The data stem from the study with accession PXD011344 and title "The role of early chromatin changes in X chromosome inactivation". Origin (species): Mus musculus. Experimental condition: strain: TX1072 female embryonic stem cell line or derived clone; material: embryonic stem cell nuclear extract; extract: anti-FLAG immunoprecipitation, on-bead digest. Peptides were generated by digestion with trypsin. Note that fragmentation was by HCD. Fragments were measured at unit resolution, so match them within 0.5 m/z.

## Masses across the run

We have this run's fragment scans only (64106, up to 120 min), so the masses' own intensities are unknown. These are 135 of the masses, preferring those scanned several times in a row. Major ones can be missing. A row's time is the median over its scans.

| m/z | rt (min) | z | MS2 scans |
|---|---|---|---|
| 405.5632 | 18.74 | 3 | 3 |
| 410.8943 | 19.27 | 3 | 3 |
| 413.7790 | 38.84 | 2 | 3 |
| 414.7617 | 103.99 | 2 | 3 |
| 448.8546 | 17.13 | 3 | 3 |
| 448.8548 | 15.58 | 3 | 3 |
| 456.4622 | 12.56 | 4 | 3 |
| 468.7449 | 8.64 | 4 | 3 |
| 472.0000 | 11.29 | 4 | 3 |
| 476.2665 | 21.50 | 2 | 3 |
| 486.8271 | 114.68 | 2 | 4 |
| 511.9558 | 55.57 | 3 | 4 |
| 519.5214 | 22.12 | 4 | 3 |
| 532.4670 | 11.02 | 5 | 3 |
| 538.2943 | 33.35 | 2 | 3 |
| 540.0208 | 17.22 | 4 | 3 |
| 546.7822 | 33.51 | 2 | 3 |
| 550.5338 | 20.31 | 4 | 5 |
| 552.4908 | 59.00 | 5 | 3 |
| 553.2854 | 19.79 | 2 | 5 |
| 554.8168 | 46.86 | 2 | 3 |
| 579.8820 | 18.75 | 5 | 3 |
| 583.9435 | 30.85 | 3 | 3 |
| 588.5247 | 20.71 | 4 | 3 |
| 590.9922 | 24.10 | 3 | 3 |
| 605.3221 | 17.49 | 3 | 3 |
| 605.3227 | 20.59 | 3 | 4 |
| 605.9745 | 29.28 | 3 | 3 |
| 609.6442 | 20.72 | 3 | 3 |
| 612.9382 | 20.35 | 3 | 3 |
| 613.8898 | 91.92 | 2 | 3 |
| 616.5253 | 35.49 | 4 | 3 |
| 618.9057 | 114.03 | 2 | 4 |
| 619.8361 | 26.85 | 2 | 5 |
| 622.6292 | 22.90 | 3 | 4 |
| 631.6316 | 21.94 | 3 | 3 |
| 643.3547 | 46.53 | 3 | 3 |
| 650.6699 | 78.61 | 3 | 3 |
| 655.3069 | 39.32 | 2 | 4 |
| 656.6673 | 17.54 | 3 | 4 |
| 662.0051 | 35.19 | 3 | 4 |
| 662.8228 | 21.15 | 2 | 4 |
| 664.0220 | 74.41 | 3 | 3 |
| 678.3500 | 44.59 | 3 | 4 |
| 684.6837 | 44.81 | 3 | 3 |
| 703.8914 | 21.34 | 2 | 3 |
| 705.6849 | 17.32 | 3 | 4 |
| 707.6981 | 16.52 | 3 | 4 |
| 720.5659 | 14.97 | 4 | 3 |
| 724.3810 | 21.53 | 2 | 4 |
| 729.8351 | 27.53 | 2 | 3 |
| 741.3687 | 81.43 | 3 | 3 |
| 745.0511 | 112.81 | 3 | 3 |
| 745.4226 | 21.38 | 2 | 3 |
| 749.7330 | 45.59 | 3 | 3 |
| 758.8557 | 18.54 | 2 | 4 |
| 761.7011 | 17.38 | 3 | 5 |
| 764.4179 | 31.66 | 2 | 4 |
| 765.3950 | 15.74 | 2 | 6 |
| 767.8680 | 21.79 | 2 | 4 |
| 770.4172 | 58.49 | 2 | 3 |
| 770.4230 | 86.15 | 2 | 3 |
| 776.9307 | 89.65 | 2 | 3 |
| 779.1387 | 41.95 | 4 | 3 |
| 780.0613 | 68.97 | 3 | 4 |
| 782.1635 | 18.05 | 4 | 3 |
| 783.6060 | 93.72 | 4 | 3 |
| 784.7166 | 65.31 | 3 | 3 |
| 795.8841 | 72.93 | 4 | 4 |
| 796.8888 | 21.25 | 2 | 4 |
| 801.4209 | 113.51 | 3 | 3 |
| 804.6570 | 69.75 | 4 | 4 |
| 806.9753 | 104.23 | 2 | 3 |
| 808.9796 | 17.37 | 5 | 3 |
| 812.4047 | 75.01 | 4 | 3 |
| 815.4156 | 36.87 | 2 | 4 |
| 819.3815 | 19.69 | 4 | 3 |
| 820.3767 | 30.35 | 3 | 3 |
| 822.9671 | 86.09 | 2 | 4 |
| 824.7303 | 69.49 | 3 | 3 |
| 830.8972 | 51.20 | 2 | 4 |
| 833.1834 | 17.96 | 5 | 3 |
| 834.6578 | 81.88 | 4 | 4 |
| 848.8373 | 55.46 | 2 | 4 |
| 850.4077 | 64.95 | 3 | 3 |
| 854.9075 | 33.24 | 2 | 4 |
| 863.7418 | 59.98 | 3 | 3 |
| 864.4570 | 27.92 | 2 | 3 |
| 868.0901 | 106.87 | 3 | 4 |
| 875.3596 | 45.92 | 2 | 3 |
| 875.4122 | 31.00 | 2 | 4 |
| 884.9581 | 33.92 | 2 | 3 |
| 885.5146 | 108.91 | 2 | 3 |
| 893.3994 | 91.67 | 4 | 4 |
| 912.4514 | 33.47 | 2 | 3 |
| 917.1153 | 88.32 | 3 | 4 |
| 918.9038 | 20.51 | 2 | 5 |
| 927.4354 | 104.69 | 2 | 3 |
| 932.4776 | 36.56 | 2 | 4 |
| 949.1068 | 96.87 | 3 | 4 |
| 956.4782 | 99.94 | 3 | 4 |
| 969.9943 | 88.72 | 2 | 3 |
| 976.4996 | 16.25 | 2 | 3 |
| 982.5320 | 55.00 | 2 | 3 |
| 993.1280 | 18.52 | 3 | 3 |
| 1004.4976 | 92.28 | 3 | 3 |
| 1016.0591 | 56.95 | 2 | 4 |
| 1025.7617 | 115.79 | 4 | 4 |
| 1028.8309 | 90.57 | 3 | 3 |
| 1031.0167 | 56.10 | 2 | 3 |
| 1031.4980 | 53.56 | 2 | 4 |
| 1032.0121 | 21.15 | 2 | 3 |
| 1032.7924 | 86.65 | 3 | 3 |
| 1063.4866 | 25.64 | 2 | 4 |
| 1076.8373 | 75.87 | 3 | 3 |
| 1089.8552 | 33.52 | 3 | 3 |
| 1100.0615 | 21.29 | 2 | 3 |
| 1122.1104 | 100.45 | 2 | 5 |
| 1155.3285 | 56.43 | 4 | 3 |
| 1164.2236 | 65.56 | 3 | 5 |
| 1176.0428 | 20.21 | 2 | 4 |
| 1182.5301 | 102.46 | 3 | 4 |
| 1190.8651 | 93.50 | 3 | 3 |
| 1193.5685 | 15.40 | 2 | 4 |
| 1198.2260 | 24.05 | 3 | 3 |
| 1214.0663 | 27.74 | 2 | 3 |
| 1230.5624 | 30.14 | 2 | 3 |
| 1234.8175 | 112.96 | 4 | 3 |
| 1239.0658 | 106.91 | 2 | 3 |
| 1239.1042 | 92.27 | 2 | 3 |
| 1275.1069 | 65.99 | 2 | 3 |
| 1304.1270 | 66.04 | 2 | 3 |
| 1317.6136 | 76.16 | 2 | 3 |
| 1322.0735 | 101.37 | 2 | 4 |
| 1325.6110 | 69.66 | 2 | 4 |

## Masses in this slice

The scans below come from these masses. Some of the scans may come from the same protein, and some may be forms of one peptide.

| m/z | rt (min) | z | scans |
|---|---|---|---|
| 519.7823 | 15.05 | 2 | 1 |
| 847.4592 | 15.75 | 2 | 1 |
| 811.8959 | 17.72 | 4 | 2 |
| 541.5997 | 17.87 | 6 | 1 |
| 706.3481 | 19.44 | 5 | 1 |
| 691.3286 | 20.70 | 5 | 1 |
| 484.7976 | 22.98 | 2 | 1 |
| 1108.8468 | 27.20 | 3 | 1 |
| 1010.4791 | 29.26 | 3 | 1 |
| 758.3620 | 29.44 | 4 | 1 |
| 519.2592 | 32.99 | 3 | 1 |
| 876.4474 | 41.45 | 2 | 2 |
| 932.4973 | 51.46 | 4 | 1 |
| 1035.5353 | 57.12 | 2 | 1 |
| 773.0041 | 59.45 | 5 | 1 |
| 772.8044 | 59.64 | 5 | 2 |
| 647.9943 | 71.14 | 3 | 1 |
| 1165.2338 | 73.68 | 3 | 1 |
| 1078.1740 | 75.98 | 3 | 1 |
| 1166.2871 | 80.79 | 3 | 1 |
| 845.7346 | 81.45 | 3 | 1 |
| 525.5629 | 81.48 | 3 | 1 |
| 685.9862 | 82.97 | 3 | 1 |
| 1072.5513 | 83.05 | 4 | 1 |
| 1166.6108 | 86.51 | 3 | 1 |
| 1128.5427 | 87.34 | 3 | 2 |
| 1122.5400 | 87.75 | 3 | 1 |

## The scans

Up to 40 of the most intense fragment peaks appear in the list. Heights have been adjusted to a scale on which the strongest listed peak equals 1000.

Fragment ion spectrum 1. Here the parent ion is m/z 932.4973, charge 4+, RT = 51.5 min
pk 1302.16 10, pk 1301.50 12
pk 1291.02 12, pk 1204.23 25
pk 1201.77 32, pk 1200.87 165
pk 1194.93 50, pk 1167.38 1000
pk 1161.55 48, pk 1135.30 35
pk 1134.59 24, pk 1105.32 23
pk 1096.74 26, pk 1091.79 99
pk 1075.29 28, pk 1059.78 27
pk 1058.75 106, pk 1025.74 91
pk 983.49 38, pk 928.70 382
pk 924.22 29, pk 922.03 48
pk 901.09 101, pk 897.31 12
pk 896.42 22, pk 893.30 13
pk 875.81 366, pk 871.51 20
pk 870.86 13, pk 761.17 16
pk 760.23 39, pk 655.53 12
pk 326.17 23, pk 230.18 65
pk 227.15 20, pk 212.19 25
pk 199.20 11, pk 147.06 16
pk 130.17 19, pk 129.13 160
Peak labels: 1075.29 y21^2+; 1134.59 y32^3+; 230.18 b2 +KT; 1105.32 b21^2+; 129.13 y1-18; 212.19 b2-18
Proposed sequence: KTPEVVQSTRPIIEGSISQGTPIKFDNNSGQSAIK (confidence 0.60)
Protein: Nuclear receptor corepressor 1 (Ncor1, Q60974), if the peptide is right

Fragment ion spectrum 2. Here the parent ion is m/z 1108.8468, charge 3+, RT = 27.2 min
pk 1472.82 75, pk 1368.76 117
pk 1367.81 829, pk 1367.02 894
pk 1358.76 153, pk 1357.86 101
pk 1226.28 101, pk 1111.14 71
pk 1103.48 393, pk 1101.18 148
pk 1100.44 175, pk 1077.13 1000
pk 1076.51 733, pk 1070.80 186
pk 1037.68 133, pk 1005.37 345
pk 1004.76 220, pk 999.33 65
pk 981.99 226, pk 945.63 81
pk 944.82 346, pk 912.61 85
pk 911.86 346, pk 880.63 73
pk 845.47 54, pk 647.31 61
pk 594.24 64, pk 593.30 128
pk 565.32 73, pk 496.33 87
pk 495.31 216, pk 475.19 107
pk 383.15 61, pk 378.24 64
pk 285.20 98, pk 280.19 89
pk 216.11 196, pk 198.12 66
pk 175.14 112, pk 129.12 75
Peak labels: 175.14 y1 +R; 475.19 y3 +YH; 647.31 y5 +GD; 1100.44 y20^2+; 1367.02 y25^2+; 911.86 y25^3+; 216.11 b2 +SK; 383.15 b3 +S[Phospho]; 593.30 b5 +PI; 912.61 b26^3+; 1005.37 b28^3+ +DY; 845.47 y7-18; 1357.86 y25-18^2+; 1004.76 y28-98^3+; 198.12 b2-18; 285.20 b3-98; 495.31 b5-98; 1226.28 b24-98^2+; 565.32 a5; 1076.51 precursor-98^3+; 496.33 b5-98 iso1; 594.24 b5 iso1
Proposed sequence: SKS[Phospho]PIPGQSYLGTERPSSVSSVHSEGDYHR (confidence 0.90)
Protein: Nuclear receptor corepressor 1 (Ncor1, Q60974)

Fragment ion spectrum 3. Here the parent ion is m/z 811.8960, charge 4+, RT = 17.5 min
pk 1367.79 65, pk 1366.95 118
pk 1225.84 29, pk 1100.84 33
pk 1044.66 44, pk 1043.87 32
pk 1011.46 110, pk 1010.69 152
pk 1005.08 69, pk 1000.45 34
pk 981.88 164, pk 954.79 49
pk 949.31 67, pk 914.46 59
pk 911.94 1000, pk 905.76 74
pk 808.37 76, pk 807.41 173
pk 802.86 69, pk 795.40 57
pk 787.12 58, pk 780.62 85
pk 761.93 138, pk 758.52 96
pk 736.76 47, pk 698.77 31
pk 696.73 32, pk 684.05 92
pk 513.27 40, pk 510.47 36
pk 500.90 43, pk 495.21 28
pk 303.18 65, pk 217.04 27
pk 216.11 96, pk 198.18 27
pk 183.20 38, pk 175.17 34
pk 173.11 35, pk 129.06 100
Compared with scan 2, the neutral mass is about 79.96 Da lighter. Recurring here: that scan's b2, y1, y20^2+ and y25^2+. Shifted by that mass: scan 2's b3 to 303.18, b5 to 513.27.
Peak labels: 175.17 y1 +R; 1000.45 y8; 500.90 y8^2+; 1043.87 y19^2+; 1100.84 y20^2+ +L; 1225.84 y22^2+ +SY; 1366.95 y25^2+ +PGQ; 949.31 y26^3+ +I; 981.88 y27^3+ +P; 1010.69 y28^3+ +S; 216.11 b2 +SK; 303.18 b3 +S; 513.27 b5 +PI; 795.40 b8 +PGQ; 198.18 b2-18; 495.21 b5-18; 807.41 precursor-18^4+
Proposed sequence: SKSPIPGQSYLGTERPSSVSSVHSEGDYHR (confidence 0.90)
Protein: Nuclear receptor corepressor 1 (Ncor1, Q60974)

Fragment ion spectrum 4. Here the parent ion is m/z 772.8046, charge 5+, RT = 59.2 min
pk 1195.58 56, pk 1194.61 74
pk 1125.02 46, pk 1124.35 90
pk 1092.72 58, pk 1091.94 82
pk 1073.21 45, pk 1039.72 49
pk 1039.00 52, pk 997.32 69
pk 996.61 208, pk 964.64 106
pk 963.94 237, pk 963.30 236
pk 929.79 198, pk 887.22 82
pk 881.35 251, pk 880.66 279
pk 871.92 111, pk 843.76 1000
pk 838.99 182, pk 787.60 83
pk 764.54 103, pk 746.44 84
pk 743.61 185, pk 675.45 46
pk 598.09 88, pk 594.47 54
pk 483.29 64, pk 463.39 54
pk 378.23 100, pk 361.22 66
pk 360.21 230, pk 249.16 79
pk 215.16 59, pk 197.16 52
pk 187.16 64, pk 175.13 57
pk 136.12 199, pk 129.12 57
Peak labels: 175.13 y1 +R; 675.45 y7; 996.61 y10 +HLA; 1194.61 y12 +PT; 598.09 y12^2+; 743.61 y15^2+ +PGH; 843.76 y17^2+ +LS; 887.22 y18^2+ +S; 880.66 y26^3+; 929.79 y27^3+ +F; 963.30 y28^3+ +T; 1091.94 y32^3+; 1124.35 y33^3+ +P; 215.16 b2 +IT; 378.23 b3 +Y; 197.16 b2-18; 360.21 b3-18; 964.64 b17-18^2+; 187.16 a2; 463.39 a4; 746.44 y8 or b7; 136.12 immonium Y; 361.22 b3-18 iso1; 1195.58 y12 iso1
Proposed sequence: ITYIPGTQVTFPPRPYNAASLSPGHPTHLAAAASAER (confidence 0.90)
Protein: Nuclear receptor corepressor 1 (Ncor1, Q60974)

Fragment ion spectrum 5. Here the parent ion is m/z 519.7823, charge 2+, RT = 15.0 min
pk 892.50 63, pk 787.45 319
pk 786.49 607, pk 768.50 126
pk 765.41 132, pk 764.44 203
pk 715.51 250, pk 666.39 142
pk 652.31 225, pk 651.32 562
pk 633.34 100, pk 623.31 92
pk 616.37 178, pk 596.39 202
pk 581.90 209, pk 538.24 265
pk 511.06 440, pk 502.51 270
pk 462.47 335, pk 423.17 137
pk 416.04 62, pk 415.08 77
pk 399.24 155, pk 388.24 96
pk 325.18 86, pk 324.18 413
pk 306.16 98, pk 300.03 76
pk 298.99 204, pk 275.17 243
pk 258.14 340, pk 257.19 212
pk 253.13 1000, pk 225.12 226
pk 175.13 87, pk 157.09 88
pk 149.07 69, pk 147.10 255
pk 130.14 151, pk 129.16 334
Peak labels: 147.10 y1 +K; 275.17 y2 +Q; 388.24 y3 +I; 616.37 y5 +DL; 715.51 y6 +V; 786.49 y7 +A; 462.47 y8^2+ +H; 253.13 b2 +DH; 324.18 b3 +A; 423.17 b4 +V; 538.24 b5 +D; 651.32 b6 +L; 764.44 b7 +I; 892.50 b8 +Q; 129.16 y1-18; 257.19 y2-18; 258.14 y2-17; 768.50 y7-18; 306.16 b3-18; 633.34 b6-18; 225.12 a2; 623.31 a6; 511.06 precursor-18^2+; 652.31 b6 iso1; 787.45 y7 iso1
Proposed sequence: DHAVDLIQK (confidence 0.99)
Protein: Complement C4-B (C4b, P01029)

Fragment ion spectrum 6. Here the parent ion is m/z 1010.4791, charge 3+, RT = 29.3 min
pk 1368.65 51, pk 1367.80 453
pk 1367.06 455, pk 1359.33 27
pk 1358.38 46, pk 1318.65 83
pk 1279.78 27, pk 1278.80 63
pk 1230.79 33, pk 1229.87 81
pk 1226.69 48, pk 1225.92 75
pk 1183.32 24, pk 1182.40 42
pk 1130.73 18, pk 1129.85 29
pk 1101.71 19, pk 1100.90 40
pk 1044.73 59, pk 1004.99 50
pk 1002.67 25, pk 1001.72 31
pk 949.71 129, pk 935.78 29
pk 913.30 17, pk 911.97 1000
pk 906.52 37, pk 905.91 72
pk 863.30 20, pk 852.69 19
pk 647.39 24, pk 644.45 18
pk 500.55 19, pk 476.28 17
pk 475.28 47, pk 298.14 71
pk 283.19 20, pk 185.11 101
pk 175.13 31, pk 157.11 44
Compared with scan 3, this peptide measures about 215.14 Da lighter. Recurring here: that scan's y1 and y25^2+. Moved by the same mass: that scan's b5 to 298.14 (b3 here).
Peak labels: 175.13 y1 +R; 475.28 y3 +YH; 647.39 y5 +GD; 863.30 y7 +SE; 1367.06 y25^2+; 185.11 b2 +SP; 298.14 b3 +I; 476.28 y3 iso1
Proposed sequence: SPIPGQSYLGTERPSSVSSVHSEGDYHR (confidence 0.90)
Protein: Nuclear receptor corepressor 1 (Ncor1, Q60974)

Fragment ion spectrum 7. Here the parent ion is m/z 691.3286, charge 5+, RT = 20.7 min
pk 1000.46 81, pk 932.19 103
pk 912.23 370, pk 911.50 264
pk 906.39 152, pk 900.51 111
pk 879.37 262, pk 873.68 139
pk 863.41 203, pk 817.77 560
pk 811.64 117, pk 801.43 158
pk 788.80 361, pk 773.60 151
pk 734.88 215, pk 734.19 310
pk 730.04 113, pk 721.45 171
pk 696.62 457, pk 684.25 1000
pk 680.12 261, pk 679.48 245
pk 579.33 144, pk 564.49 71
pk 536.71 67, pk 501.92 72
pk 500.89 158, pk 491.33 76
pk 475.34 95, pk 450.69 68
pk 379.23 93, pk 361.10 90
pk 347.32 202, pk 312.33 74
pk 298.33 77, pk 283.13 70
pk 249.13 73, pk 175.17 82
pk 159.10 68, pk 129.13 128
Peak labels: 175.17 y1 +R; 475.34 y3 +YH; 863.41 y7; 1000.46 y8 +H; 500.89 y8^2+; 900.51 y16^2+; 696.62 y19^3+ +GTE; 734.19 y20^3+ +L; 788.80 y21^3+ +Y; 817.77 y22^3+ +S; 879.37 y24^3+ +GQ; 911.50 y25^3+ +P; 721.45 b6; 684.25 b12^2+; 801.43 b7-17; 361.10 b6^2+ or b7-98^2+
Proposed sequence: KSKS[Phospho]PIPGQSYLGTERPSSVSSVHSEGDYHR (confidence 0.45) or KS[Phospho]KSPIPGQSYLGTERPSSVSSVHSEGDYHR (confidence 0.15) or KSKSPIPGQSY[Phospho]LGTERPSSVSSVHSEGDYHR (confidence 0.05)
Localization is not certain.
Protein: Nuclear receptor corepressor 1 (Ncor1, Q60974), if the peptide is right

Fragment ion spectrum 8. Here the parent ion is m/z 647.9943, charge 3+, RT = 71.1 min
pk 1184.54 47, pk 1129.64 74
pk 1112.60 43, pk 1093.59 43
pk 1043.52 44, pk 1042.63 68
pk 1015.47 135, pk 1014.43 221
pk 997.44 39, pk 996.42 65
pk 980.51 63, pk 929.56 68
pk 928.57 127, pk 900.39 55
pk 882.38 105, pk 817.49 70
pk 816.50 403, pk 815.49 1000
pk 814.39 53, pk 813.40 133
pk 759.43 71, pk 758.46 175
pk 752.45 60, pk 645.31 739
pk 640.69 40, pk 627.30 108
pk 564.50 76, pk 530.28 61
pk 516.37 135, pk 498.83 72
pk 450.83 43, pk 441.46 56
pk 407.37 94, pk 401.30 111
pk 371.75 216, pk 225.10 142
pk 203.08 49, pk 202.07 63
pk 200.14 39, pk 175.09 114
Peak labels: 175.09 y1 +R; 401.30 y3 +II; 516.37 y4 +D; 758.46 y6 +LE; 815.49 y7 +G; 928.57 y8 +L; 1042.63 y9 +N; 1129.64 y10 +S; 225.10 b2 +SH; 530.28 b5 +SFA; 371.75 b7^2+ +DP; 813.40 b8 +A; 407.37 b8^2+; 900.39 b9 +S; 450.83 b9^2+; 1014.43 b10 +N; 564.50 b11^2+ +L; 1184.54 b12 +G; 1112.60 y10-17; 627.30 b6-18; 882.38 b9-18; 996.42 b10-18; 498.83 b10-18^2+; 645.31 b6 or y5; 759.43 y6 iso1; 814.39 b8 iso1; 816.50 y7 iso1; 929.56 y8 iso1; 1015.47 b10 iso1; 1043.52 y9 iso1
Proposed sequence: SHSFADPASNLGLEDIIR (confidence 0.99)
Protein: Nuclear receptor corepressor 1 (Ncor1, Q60974)

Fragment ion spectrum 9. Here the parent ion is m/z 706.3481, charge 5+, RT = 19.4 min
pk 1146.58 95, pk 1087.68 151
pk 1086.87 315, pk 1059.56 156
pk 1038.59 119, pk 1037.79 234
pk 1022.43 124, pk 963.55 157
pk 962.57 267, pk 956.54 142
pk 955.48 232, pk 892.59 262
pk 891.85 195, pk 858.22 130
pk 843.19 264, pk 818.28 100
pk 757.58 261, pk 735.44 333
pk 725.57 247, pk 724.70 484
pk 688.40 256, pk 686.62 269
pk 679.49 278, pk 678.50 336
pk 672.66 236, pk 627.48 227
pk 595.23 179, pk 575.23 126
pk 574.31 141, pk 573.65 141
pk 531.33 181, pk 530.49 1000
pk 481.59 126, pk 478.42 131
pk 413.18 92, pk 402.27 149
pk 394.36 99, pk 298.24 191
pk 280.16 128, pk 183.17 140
Peak labels: 413.18 y3 +HEK; 962.57 y9; 1059.56 y10 +P; 530.49 y10^2+; 1146.58 y11 +S; 735.44 b13^2+; 595.23 b16^3+ +PSE; 627.48 b17^3+ +P; 1022.43 b18^2+ +Y; 843.19 b16-98^2+; 1037.79 b19-98^2+; 891.85 b16^2+ or b17-98^2+; 1086.87 y20^2+ or b19^2+; 963.55 y9 iso1
Proposed sequence: GSRPGKS[Phospho]PERSHIPSEPYEPISPPQGPAVHEK (confidence 0.60) or GS[Phospho]RPGKSPERSHIPSEPYEPISPPQGPAVHEK (confidence 0.15) or GSRPGKSPERS[Phospho]HIPSEPYEPISPPQGPAVHEK (confidence 0.10)
Localization is not certain.
Protein: Nuclear receptor corepressor 1 (Ncor1, Q60974)

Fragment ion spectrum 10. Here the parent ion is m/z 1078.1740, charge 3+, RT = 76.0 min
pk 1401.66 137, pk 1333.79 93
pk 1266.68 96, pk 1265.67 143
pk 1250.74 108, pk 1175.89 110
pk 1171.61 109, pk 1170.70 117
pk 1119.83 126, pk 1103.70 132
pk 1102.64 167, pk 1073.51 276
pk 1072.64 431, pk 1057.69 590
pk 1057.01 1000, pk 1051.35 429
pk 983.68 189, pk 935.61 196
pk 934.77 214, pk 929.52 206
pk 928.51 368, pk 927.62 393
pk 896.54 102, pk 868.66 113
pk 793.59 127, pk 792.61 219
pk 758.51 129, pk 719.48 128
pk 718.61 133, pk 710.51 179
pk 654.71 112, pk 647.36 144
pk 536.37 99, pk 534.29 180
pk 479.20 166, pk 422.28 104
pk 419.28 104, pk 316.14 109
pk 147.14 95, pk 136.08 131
Peak labels: 147.14 y1 +K; 534.29 y5; 647.36 y6 +L; 1102.64 y10; 1265.67 y11 +Y; 758.51 y13^2+ +HL; 1175.89 y21^2+; 983.68 y26^3+; 422.28 b4; 536.37 b5 +N; 927.62 b17^2+; 1057.01 b19-18^2+; 1072.64 precursor-18^3+; 136.08 immonium Y; 1103.70 y10 iso1; 1266.68 y11 iso1
Proposed sequence: NVAHNSLM[Oxidation]AM[Oxidation]AEETGEHLYWGLVLGSQDK (confidence 0.90)
Protein: Complement C4-B (C4b, P01029)

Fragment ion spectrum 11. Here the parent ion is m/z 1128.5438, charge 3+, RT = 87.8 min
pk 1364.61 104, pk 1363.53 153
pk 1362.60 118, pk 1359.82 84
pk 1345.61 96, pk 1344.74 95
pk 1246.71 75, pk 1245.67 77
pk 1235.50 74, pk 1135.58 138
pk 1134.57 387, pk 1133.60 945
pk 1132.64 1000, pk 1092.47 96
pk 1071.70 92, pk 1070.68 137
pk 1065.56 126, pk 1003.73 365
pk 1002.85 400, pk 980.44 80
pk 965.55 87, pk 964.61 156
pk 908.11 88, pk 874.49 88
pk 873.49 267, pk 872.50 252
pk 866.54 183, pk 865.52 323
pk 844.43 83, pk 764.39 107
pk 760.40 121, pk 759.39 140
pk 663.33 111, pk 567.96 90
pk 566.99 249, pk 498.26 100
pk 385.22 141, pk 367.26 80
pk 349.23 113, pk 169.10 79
Peak labels: 349.23 y3 +SSR; 663.33 y7; 764.39 y8 +T; 865.52 y9 +T; 964.61 y10 +V; 1132.64 y12 +PA; 566.99 y12^2+; 1245.67 y13 +L; 1359.82 y14 +N; 1002.85 y20^2+; 385.22 b4-17; 498.26 b6-18; 866.54 y9 iso1; 965.55 y10 iso1
Proposed sequence: LNSSGGGDSDM[Oxidation]AAAQPGTEIFNLPAVTTSGAVSSR with an M+2 precursor (confidence 0.80) or LN[Deamidated]SSGGGDSDM[Oxidation]AAAQPGTEIFNLPAVTTSGAVSSR with an M+1 precursor (confidence 0.05)
A deamidated peptide is hard to tell from a heavier isotope of the unmodified one.
Protein: Nuclear receptor corepressor 1 (Ncor1, Q60974)

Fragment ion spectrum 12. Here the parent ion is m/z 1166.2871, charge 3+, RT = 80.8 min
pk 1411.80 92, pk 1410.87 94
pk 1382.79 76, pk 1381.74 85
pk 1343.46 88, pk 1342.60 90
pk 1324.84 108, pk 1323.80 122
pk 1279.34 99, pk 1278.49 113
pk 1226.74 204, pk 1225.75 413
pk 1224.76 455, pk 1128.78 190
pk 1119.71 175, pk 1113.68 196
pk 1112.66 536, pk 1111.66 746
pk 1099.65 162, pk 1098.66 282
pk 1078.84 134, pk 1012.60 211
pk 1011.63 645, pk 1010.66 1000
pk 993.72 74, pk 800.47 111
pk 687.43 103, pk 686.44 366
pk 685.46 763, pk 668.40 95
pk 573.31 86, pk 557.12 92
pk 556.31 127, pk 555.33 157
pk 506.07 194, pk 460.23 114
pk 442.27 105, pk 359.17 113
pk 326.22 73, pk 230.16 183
Peak labels: 685.46 y6; 800.47 y7 +D; 1010.66 y9 +PL; 506.07 y9^2+; 1111.66 y10 +T; 1224.76 y11 +I; 1323.80 y12 +V; 1410.87 y13 +S; 1278.49 y24^2+; 1342.60 y25^2+ +Q; 230.16 b2 +TQ; 359.17 b3 +E; 460.23 b4 +T; 573.31 b5 +I; 1098.66 b9; 1381.74 b12 +PSV; 442.27 b4-18; 555.33 b5-18; 1078.84 b20-18^2+; 668.40 b6-18 or y6-17; 1011.63 y9 iso1; 1099.65 b9 iso1; 1112.66 y10 iso1; 1225.75 y11 iso1; 1324.84 y12 iso1; 1382.79 b12 iso1; 1411.80 y13 iso1
Proposed sequence: TQETILQQRPSVFQGTNGTSVITPLDPTAQLR (confidence 0.99)
Protein: Nuclear receptor corepressor 1 (Ncor1, Q60974)

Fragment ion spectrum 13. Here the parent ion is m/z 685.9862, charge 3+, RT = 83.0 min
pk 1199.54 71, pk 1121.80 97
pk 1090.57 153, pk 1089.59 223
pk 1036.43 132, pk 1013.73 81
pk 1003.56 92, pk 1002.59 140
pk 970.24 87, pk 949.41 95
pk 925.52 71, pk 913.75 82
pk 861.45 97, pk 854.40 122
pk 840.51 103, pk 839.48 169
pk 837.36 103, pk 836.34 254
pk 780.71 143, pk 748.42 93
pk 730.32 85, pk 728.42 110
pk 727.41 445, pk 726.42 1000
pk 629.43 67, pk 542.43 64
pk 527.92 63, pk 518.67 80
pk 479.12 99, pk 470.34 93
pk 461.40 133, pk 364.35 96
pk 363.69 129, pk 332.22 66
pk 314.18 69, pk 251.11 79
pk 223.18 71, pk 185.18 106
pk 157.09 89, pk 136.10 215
Peak labels: 542.43 y4; 629.43 y5 +S; 726.42 y6 +P; 363.69 y6^2+; 839.48 y7 +L; 1002.59 y8 +Y; 1089.59 y9 +S; 854.40 b8; 527.92 b10^2+ +IS; 185.18 b2-18; 836.34 b8-18; 949.41 b9-18; 1036.43 b10-18; 518.67 b10-18^2+; 1199.54 b11-18; 136.10 immonium Y; 727.41 y6 iso1; 840.51 y7 iso1; 1003.56 y8 iso1; 1090.57 y9 iso1
Proposed sequence: SDSRS[Phospho]PGSISYLPSFFTK (confidence 0.70) or S[Phospho]DSRSPGSISYLPSFFTK (confidence 0.10) or SDS[Phospho]RSPGSISYLPSFFTK (confidence 0.05)
Localization is not certain.
Protein: Nuclear receptor corepressor 1 (Ncor1, Q60974)

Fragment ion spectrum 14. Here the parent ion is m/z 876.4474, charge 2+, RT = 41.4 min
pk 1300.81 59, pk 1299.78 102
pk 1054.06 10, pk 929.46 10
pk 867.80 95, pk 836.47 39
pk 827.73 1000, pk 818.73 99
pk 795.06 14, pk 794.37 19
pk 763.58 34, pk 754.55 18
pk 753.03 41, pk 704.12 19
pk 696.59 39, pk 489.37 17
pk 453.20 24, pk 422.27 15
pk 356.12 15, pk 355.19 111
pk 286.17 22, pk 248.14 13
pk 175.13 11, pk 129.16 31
Peak labels: 248.14 y2 +TK; 489.37 y5 +GAI; 836.47 y8 +AFE; 1299.78 y12; 286.17 b2 +RE; 453.20 b3 +S[Phospho]; 696.59 b12^2+; 753.03 b13^2+ +I; 355.19 b3-98; 827.73 precursor-98^2+; 867.80 precursor-18^2+; 356.12 b3-98 iso1; 1300.81 y12 iso1
Proposed sequence: RES[Phospho]PPIRAFEGAITK (confidence 0.98)
Protein: Nuclear receptor corepressor 1 (Ncor1, Q60974)

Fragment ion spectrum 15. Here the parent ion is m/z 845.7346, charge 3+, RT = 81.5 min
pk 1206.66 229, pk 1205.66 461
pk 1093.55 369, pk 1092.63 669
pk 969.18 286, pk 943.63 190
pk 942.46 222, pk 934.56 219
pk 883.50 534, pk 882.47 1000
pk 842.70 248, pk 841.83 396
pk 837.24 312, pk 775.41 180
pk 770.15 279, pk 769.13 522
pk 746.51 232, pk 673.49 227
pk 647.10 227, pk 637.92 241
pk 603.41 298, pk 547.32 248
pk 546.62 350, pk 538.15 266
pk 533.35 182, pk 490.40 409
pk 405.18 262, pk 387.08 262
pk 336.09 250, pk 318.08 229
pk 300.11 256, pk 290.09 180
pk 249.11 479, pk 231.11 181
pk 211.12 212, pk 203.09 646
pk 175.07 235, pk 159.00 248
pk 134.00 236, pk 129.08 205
Peak labels: 134.00 y1 +D; 249.11 y2 +D; 336.09 y3 +S; 538.15 y5 +SD; 300.11 b2 +IW; 882.47 b7; 490.40 b8^2+ +P; 1092.63 b9 +L; 546.62 b9^2+; 1205.66 b10 +L; 603.41 b10^2+; 647.10 b11^2+ +S; 746.51 b13^2+ +AQ; 231.11 y2-18; 318.08 y3-18; 637.92 b11-18^2+; 673.49 b12-18^2+; 159.00 immonium W; 883.50 b7 iso1; 1093.55 b9 iso1; 1206.66 b10 iso1
Proposed sequence: IWEREPAPLLSAQYETLSDSDD (confidence 0.99)
Protein: Nuclear receptor corepressor 1 (Ncor1, Q60974)

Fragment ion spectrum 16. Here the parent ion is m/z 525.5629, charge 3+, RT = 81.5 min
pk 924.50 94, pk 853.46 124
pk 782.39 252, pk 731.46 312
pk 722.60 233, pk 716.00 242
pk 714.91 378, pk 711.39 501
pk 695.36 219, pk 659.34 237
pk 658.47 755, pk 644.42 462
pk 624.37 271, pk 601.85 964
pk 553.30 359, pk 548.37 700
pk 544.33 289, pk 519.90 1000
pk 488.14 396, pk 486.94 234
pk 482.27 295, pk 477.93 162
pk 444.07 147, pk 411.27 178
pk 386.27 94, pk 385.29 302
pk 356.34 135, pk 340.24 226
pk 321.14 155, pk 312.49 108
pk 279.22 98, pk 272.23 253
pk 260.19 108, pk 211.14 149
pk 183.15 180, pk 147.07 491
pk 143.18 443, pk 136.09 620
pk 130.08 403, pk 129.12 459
Peak labels: -
Proposed sequence: unidentified

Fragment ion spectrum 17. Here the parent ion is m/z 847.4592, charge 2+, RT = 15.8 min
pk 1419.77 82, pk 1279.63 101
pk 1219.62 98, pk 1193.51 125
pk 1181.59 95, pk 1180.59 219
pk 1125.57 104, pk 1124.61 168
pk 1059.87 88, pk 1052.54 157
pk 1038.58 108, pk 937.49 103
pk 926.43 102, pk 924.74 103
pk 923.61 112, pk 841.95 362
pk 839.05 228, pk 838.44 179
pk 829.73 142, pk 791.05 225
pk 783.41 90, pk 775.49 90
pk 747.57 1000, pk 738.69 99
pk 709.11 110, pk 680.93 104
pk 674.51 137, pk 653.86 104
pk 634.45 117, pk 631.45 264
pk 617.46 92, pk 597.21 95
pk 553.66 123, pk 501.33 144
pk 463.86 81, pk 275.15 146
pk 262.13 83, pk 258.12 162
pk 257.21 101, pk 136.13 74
Against scan 5, the neutral mass is about 655.35 Da heavier. The peaks in common include that scan's y2. Shifted by that mass: scan 5's b5 to 1193.51 (b11 here), b7 to 1419.77 (b13 here).
Peak labels: 275.15 y2 +QK; 501.33 y4 +LI; 923.61 y8; 1038.58 y9 +D; 634.45 y11^2+ +TK; 747.57 y13^2+ +PE; 791.05 y14^2+ +S; 1193.51 b11; 653.86 b12^2+ +L; 1419.77 b13 +I; 257.21 y2-18; 258.12 y2-17; 838.44 precursor-18^2+
Proposed sequence: LSPETKDHAVDLIQK (confidence 0.99)
Protein: Complement C4-B (C4b, P01029)

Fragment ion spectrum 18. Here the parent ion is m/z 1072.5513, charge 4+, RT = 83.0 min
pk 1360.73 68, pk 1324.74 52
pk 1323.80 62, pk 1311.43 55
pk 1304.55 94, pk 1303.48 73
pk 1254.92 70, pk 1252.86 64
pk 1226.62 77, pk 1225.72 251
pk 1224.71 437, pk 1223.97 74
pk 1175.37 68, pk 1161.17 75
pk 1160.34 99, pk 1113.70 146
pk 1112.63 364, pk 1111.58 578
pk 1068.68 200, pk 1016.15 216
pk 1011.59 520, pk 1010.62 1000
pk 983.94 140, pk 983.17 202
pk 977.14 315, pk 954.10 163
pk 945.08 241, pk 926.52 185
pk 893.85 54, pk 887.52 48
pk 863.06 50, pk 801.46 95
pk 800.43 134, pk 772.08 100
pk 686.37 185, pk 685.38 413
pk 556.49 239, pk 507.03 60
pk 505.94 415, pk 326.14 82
Peak labels: 685.38 y6; 800.43 y7 +D; 1010.62 y9 +PL; 505.94 y9^2+; 1111.58 y10 +T; 556.49 y10^2+; 1224.71 y11 +I; 1323.80 y12 +V; 1160.34 b20^2+; 1223.97 b21^2+ +Q; 1252.86 b22^2+ +G; 1303.48 b23^2+ +T; 926.52 b25^3+ +NG; 1175.37 b21-98^2+; 1311.43 b24-98^2+; 686.37 y6 iso1; 1011.59 y9 iso1; 1112.63 y10 iso1; 1225.72 y11 iso1; 1324.74 y12 iso1
Proposed sequence: S[Phospho]PSPSVRTQETILQQRPSVFQGTNGTSVITPLDPTAQLR (confidence 0.35) or SPS[Phospho]PSVRTQETILQQRPSVFQGTNGTSVITPLDPTAQLR (confidence 0.35) or SPSPS[Phospho]VRTQETILQQRPSVFQGTNGTSVITPLDPTAQLR (confidence 0.10)
Localization is not certain.
Protein: Nuclear receptor corepressor 1 (Ncor1, Q60974), if the peptide is right

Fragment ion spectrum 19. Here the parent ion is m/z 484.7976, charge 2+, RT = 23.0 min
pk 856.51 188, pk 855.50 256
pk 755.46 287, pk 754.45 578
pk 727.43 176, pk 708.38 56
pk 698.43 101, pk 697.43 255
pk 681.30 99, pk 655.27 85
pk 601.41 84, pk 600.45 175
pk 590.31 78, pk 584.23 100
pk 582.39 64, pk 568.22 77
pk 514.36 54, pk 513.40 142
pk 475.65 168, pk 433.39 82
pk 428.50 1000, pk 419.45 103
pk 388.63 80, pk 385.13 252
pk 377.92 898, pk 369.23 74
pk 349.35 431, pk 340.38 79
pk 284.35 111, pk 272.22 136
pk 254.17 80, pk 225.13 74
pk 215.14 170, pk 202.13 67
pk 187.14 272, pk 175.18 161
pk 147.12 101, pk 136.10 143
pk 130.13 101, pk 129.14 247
Peak labels: 175.18 y1 +R; 385.13 y3 +LP; 513.40 y4 +K; 600.45 y5 +S; 754.45 y7 +GP; 377.92 y7^2+; 855.50 y8 +T; 428.50 y8^2+; 215.14 b2 +IT; 369.23 b4 +GP; 584.23 b6 +SK; 582.39 y5-18; 419.45 y8-18^2+; 187.14 a2; 254.17 b3-18 or y2-18; 272.22 y2 or b3; 349.35 y6^2+ or b7^2+; 697.43 y6 or b7; 475.65 precursor-18^2+; 514.36 y4 iso1; 601.41 y5 iso1; 755.46 y7 iso1
Proposed sequence: ITGPSKLPR (confidence 0.99)
Protein: Nuclear receptor corepressor 1 (Ncor1, Q60974)

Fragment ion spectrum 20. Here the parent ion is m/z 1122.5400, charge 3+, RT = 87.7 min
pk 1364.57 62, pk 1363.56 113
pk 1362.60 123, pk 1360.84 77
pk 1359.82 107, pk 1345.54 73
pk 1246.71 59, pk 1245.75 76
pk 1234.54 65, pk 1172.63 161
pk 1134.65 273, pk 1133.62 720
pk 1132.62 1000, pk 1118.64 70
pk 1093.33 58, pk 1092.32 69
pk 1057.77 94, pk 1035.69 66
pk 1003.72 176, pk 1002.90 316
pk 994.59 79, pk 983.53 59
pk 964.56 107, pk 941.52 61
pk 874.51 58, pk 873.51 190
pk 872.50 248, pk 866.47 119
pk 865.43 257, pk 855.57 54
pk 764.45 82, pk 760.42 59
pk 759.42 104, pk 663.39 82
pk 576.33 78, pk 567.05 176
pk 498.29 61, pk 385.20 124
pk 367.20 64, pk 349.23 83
Peak labels: 349.23 y3 +SSR; 576.33 y6 +GAV; 663.39 y7 +S; 764.45 y8 +T; 865.43 y9 +T; 964.56 y10 +V; 1035.69 y11 +A; 1132.62 y12 +P; 567.05 y12^2+; 1245.75 y13 +L; 1359.82 y14 +N; 1002.90 y20^2+; 1092.32 b12; 1234.54 b14 +AA; 1362.60 b15 +Q; 1057.77 y21-18^2+; 385.20 b4-17; 498.29 b6-18; 1345.54 b15-17; 866.47 y9 iso1; 1093.33 b12 iso1; 1133.62 y12 iso1; 1246.71 y13 iso1; 1360.84 y14 iso1; 1363.56 b15 iso1
Proposed sequence: LNSSGGGDSDMAAAQPGTEIFNLPAVTTSGAVSSR (confidence 0.90)
Protein: Nuclear receptor corepressor 1 (Ncor1, Q60974)

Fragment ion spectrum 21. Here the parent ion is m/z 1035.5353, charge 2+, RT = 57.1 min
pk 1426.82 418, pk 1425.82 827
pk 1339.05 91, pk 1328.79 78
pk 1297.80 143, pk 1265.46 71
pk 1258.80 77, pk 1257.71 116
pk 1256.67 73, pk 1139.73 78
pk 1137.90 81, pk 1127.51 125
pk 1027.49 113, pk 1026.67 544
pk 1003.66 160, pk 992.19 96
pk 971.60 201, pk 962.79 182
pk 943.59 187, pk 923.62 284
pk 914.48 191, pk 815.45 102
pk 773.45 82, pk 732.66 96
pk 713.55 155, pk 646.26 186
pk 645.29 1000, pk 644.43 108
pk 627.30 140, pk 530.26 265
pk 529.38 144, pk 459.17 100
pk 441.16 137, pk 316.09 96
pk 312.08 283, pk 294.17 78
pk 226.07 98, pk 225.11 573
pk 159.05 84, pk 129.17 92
Against scan 8, this peptide measures about 128.09 Da heavier. The peaks in common include that scan's b2 and b5. Shifted by that mass: that scan's y3 to 529.38 (y4 here), y4 to 644.43 (y5 here), y7 to 943.59 (y8 here), y10 to 1257.71 (y11 here).
Peak labels: 529.38 y4; 644.43 y5 +D; 773.45 y6 +E; 943.59 y8 +GL; 1257.71 y11 +SNL; 1328.79 y12 +A; 1425.82 y13 +P; 713.55 y13^2+; 923.62 y17^2+; 992.19 y18^2+ +H; 225.11 b2 +SH; 312.08 b3 +S; 459.17 b4 +F; 530.26 b5 +A; 645.29 b6 +D; 1127.51 b11; 962.79 b18^2+; 129.17 y1-18; 914.48 y17-18^2+; 294.17 b3-18; 441.16 b4-18; 627.30 b6-18; 1026.67 precursor-18^2+; 646.26 b6 iso1; 1258.80 y11 iso1; 1426.82 y13 iso1
Proposed sequence: SHSFADPASNLGLEDIIRK (confidence 0.99)
Protein: Nuclear receptor corepressor 1 (Ncor1, Q60974)

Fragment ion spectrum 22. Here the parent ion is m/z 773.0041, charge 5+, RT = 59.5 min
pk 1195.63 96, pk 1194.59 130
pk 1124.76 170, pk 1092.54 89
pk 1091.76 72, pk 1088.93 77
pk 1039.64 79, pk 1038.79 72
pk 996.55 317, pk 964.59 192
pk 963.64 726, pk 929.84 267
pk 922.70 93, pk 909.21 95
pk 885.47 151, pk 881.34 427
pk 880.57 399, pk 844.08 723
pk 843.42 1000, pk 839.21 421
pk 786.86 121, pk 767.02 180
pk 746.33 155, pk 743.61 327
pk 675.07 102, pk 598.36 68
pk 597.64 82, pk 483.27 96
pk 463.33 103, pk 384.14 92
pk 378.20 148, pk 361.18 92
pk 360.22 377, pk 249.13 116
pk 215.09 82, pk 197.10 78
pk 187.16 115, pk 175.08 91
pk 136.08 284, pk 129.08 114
Peak labels: 175.08 y1 +R; 996.55 y10; 1194.59 y12 +PT; 743.61 y15^2+ +PGH; 843.42 y17^2+ +LS; 922.70 y19^2+ +AS; 880.57 y26^3+; 1091.76 y32^3+; 215.09 b2 +IT; 378.20 b3 +Y; 197.10 b2-18; 360.22 b3-18; 187.16 a2; 463.33 a4; 746.33 y8 or b7; 786.86 y16^2+ or b14^2+; 136.08 immonium Y; 361.18 b3-18 iso1; 1195.63 y12 iso1
Proposed sequence: ITYIPGTQVTFPPRPYNAASLSPGHPTHLAAAASAER with an M+1 precursor (confidence 0.85)
Protein: Nuclear receptor corepressor 1 (Ncor1, Q60974)

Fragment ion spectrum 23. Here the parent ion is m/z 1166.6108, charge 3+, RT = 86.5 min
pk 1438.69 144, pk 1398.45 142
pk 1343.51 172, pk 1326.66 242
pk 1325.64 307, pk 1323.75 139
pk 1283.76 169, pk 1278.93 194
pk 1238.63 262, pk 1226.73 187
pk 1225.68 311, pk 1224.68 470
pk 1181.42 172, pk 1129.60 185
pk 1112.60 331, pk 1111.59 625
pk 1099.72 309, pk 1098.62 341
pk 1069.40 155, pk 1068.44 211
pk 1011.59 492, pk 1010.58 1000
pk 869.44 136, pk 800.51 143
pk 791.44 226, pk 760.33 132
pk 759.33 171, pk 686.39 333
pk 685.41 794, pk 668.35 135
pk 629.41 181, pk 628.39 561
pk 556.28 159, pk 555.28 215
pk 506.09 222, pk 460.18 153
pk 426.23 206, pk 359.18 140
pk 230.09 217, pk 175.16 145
Peak labels: 175.16 y1 +R; 685.41 y6; 800.51 y7 +D; 1010.58 y9 +PL; 506.09 y9^2+; 1111.59 y10 +T; 1224.68 y11 +I; 1323.75 y12 +V; 1278.93 y24^2+; 230.09 b2 +TQ; 359.18 b3 +E; 460.18 b4 +T; 1098.62 b9; 555.28 b5-18; 668.35 b6-18 or y6-17; 1398.45 b26-18^2+ or y26-17^2+; 1011.59 y9 iso1; 1112.60 y10 iso1; 1225.68 y11 iso1
Proposed sequence: TQETILQQRPSVFQGTN[Deamidated]GTSVITPLDPTAQLR (confidence 0.15) or TQETILQQR[Deamidated]PSVFQGTNGTSVITPLDPTAQLR (confidence 0.15)
Localization is not certain.
Protein: Nuclear receptor corepressor 1 (Ncor1, Q60974), if the peptide is right

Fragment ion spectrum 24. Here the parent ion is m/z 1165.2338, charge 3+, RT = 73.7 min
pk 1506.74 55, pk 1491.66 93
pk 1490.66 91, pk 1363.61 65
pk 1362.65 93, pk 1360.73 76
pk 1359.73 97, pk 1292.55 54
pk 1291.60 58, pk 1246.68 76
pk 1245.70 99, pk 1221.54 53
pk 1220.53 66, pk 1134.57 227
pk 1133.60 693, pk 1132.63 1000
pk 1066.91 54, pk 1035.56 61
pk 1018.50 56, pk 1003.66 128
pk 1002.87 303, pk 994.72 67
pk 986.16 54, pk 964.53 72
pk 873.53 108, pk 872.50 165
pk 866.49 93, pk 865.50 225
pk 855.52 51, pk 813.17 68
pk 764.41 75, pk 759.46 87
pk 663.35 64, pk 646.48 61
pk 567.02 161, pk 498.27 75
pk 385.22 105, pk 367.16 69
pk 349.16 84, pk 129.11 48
Compared with scan 20, the neutral mass is about 128.08 Da heavier. Shared peaks include scan 20's y9, y10, y11, y12, y12^2+, y13, y14 and y20^2+. Shifted by that mass: scan 20's b12 to 1220.53 (b13 here), b14 to 1362.65 (b15 here), b15 to 1490.66 (b16 here).
Peak labels: 349.16 y3 +SSR; 663.35 y7; 764.41 y8 +T; 865.50 y9 +T; 964.53 y10 +V; 1035.56 y11 +A; 1132.63 y12 +P; 567.02 y12^2+; 1245.70 y13 +L; 1359.73 y14 +N; 1506.74 y15 +F; 1002.87 y20^2+; 1066.91 y21^2+ +Q; 1018.50 b11; 1220.53 b13 +MA; 1291.60 b14 +A; 1362.65 b15 +A; 1490.66 b16 +Q; 994.72 b21^2+; 866.49 y9 iso1; 1133.60 y12 iso1; 1221.54 b13 iso1; 1246.68 y13 iso1; 1292.55 b14 iso1; 1360.73 y14 iso1; 1363.61 b15 iso1; 1491.66 b16 iso1
Proposed sequence: KLNSSGGGDSDMAAAQPGTEIFNLPAVTTSGAVSSR (confidence 0.90)
Protein: Nuclear receptor corepressor 1 (Ncor1, Q60974)

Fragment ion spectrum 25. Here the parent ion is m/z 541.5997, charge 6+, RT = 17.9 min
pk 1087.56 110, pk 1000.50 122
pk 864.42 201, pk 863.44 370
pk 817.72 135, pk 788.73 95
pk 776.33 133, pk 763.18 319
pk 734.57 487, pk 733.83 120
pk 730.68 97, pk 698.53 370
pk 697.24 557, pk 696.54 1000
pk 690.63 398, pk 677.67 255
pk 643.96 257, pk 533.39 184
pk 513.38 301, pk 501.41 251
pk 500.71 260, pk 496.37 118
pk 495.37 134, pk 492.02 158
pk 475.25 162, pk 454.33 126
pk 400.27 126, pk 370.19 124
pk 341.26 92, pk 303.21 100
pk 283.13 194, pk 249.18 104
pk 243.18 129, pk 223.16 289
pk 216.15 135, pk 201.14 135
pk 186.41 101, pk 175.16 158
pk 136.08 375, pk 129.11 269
Same neutral mass as scan 3, at another charge and at about the same time. The peaks in common include that scan's b2, b3, b5, y1, y8 and y8^2+.
Peak labels: 175.16 y1 +R; 475.25 y3 +YH; 776.33 y6 +EGD; 863.44 y7 +S; 1000.50 y8 +H; 500.71 y8^2+; 643.96 y17^3+; 677.67 y18^3+ +T; 696.54 y19^3+ +G; 817.72 y22^3+ +SYL; 216.15 b2 +SK; 303.21 b3 +S; 400.27 b4 +P; 513.38 b5 +I; 495.37 b5-18; 136.08 immonium Y; 864.42 y7 iso1
Proposed sequence: SKSPIPGQSYLGTERPSSVSSVHSEGDYHR (confidence 0.99)
Protein: Nuclear receptor corepressor 1 (Ncor1, Q60974)

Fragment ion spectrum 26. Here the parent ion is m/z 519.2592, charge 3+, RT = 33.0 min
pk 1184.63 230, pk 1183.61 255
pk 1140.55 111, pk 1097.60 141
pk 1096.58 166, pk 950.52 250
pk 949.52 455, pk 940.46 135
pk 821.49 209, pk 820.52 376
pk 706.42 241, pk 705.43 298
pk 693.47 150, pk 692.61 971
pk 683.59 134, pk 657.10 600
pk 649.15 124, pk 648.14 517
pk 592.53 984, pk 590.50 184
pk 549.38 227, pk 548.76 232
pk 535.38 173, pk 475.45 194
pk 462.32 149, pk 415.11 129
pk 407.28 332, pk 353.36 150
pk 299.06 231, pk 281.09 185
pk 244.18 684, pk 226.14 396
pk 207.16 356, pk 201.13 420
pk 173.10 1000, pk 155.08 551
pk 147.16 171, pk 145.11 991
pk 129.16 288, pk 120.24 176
Peak labels: 147.16 y1 +K; 407.28 y3 +YP; 535.38 y4 +K; 705.43 y6 +GL; 353.36 y6^2+; 820.52 y7 +D; 949.52 y8 +E; 475.45 y8^2+; 1096.58 y9 +F; 548.76 y9^2+; 1183.61 y10 +S; 592.53 y10^2+; 692.61 y12^2+ +AE; 173.10 b2 +AT; 129.16 y1-18; 683.59 y12-18^2+; 155.08 b2-18; 145.11 a2; 226.14 y2-18 or b3-18; 244.18 y2 or b3; 657.10 y11^2+ or b12^2+; 120.24 immonium F; 821.49 y7 iso1; 950.52 y8 iso1; 1097.60 y9 iso1; 1184.63 y10 iso1
Proposed sequence: ATAESFEDGLKYPK (confidence 0.99)
Protein: Nuclear receptor corepressor 1 (Ncor1, Q60974)

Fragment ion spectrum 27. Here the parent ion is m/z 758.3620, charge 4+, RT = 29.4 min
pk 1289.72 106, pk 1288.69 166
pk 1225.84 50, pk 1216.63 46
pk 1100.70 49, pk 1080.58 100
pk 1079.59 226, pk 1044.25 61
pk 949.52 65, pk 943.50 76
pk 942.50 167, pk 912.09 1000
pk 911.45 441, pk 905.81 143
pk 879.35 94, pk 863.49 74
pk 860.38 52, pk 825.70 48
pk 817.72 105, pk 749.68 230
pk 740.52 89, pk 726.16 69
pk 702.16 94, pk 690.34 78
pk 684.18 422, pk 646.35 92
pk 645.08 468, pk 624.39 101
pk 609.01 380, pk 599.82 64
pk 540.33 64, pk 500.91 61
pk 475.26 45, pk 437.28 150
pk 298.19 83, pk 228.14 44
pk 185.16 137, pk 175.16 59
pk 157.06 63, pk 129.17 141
Peak labels: 175.16 y1 +R; 475.26 y3 +YH; 863.49 y7; 1044.25 y19^2+; 1100.70 y20^2+ +L; 1225.84 y22^2+ +SY; 817.72 y22^3+; 860.38 y23^3+ +Q; 911.45 y25^3+ +PG; 949.52 y26^3+ +I; 185.16 b2 +SP; 298.19 b3 +I; 1216.63 y22-18^2+; 879.35 b17^2+ or y24^3+; 905.81 y25-18^3+ or y25-17^3+
Proposed sequence: SPIPGQSYLGTERPSSVSSVHSEGDYHR with an M+1 precursor (confidence 0.20) or SPIPGQ[Deamidated]SYLGTERPSSVSSVHSEGDYHR (confidence 0.15)
Protein: Nuclear receptor corepressor 1 (Ncor1, Q60974), if the peptide is right

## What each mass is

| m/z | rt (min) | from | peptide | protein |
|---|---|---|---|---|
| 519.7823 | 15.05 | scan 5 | DHAVDLIQK | C4b |
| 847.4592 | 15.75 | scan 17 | LSPETKDHAVDLIQK | C4b |
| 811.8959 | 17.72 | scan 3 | SKSPIPGQSYLGTERPSSVSSVHSEGDYHR | Ncor1 |
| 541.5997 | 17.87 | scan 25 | SKSPIPGQSYLGTERPSSVSSVHSEGDYHR | Ncor1 |
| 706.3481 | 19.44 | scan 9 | GSRPGKS[Phospho]PERSHIPSEPYEPISPPQGPAVHEK (site uncertain) | Ncor1 |
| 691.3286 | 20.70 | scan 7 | KSKS[Phospho]PIPGQSYLGTERPSSVSSVHSEGDYHR (only a guess) | Ncor1, if the peptide is right |
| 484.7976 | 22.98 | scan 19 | ITGPSKLPR | Ncor1 |
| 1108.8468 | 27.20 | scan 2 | SKS[Phospho]PIPGQSYLGTERPSSVSSVHSEGDYHR | Ncor1 |
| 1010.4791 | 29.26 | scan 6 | SPIPGQSYLGTERPSSVSSVHSEGDYHR | Ncor1 |
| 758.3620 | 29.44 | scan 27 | SPIPGQSYLGTERPSSVSSVHSEGDYHR with an M+1 precursor (only a guess) | Ncor1, if the peptide is right |
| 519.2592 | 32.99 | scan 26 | ATAESFEDGLKYPK | Ncor1 |
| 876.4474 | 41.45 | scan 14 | RES[Phospho]PPIRAFEGAITK | Ncor1 |
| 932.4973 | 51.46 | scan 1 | KTPEVVQSTRPIIEGSISQGTPIKFDNNSGQSAIK (uncertain) | Ncor1, if the peptide is right |
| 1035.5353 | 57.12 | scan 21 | SHSFADPASNLGLEDIIRK | Ncor1 |
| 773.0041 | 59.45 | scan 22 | ITYIPGTQVTFPPRPYNAASLSPGHPTHLAAAASAER with an M+1 precursor | Ncor1 |
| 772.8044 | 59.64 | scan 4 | ITYIPGTQVTFPPRPYNAASLSPGHPTHLAAAASAER | Ncor1 |
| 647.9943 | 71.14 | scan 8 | SHSFADPASNLGLEDIIR | Ncor1 |
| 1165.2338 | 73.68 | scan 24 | KLNSSGGGDSDMAAAQPGTEIFNLPAVTTSGAVSSR | Ncor1 |
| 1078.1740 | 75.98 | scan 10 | NVAHNSLM[Oxidation]AM[Oxidation]AEETGEHLYWGLVLGSQDK | C4b |
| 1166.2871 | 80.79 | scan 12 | TQETILQQRPSVFQGTNGTSVITPLDPTAQLR | Ncor1 |
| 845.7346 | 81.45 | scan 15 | IWEREPAPLLSAQYETLSDSDD | Ncor1 |
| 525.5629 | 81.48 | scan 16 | unassigned | - |
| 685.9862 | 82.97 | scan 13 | SDSRS[Phospho]PGSISYLPSFFTK (site uncertain) | Ncor1 |
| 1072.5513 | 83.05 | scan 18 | S[Phospho]PSPSVRTQETILQQRPSVFQGTNGTSVITPLDPTAQLR (only a guess) | Ncor1, if the peptide is right |
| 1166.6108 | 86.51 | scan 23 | TQETILQQRPSVFQGTN[Deamidated]GTSVITPLDPTAQLR (only a guess) | Ncor1, if the peptide is right |
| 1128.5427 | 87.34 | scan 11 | LNSSGGGDSDM[Oxidation]AAAQPGTEIFNLPAVTTSGAVSSR with an M+2 precursor (uncertain) | Ncor1 |
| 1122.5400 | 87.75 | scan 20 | LNSSGGGDSDMAAAQPGTEIFNLPAVTTSGAVSSR | Ncor1 |

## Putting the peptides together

- Scans 2, 3, 4, 6, 8, 9, 11, 12, 13, 14, 15, 19, 20, 21, 22, 24, 25 and 26: 14 peptides of Nuclear receptor corepressor 1 (Ncor1, Q60974). These scans cover residues 1314-1327, 1331-1345, 1418-1426, 1684-1720, 1779-1810, 2144-2175, 2194-2211, 2229-2283, 2348-2377 and 2432-2453 of its 2453 residues. Scans 1, 7, 18, 23 and 27 may belong here too.
- Scans 5, 10 and 17: 3 peptides of Complement C4-B (C4b, P01029). These scans cover residues 1033-1047 and 1207-1235 of its 1738 residues.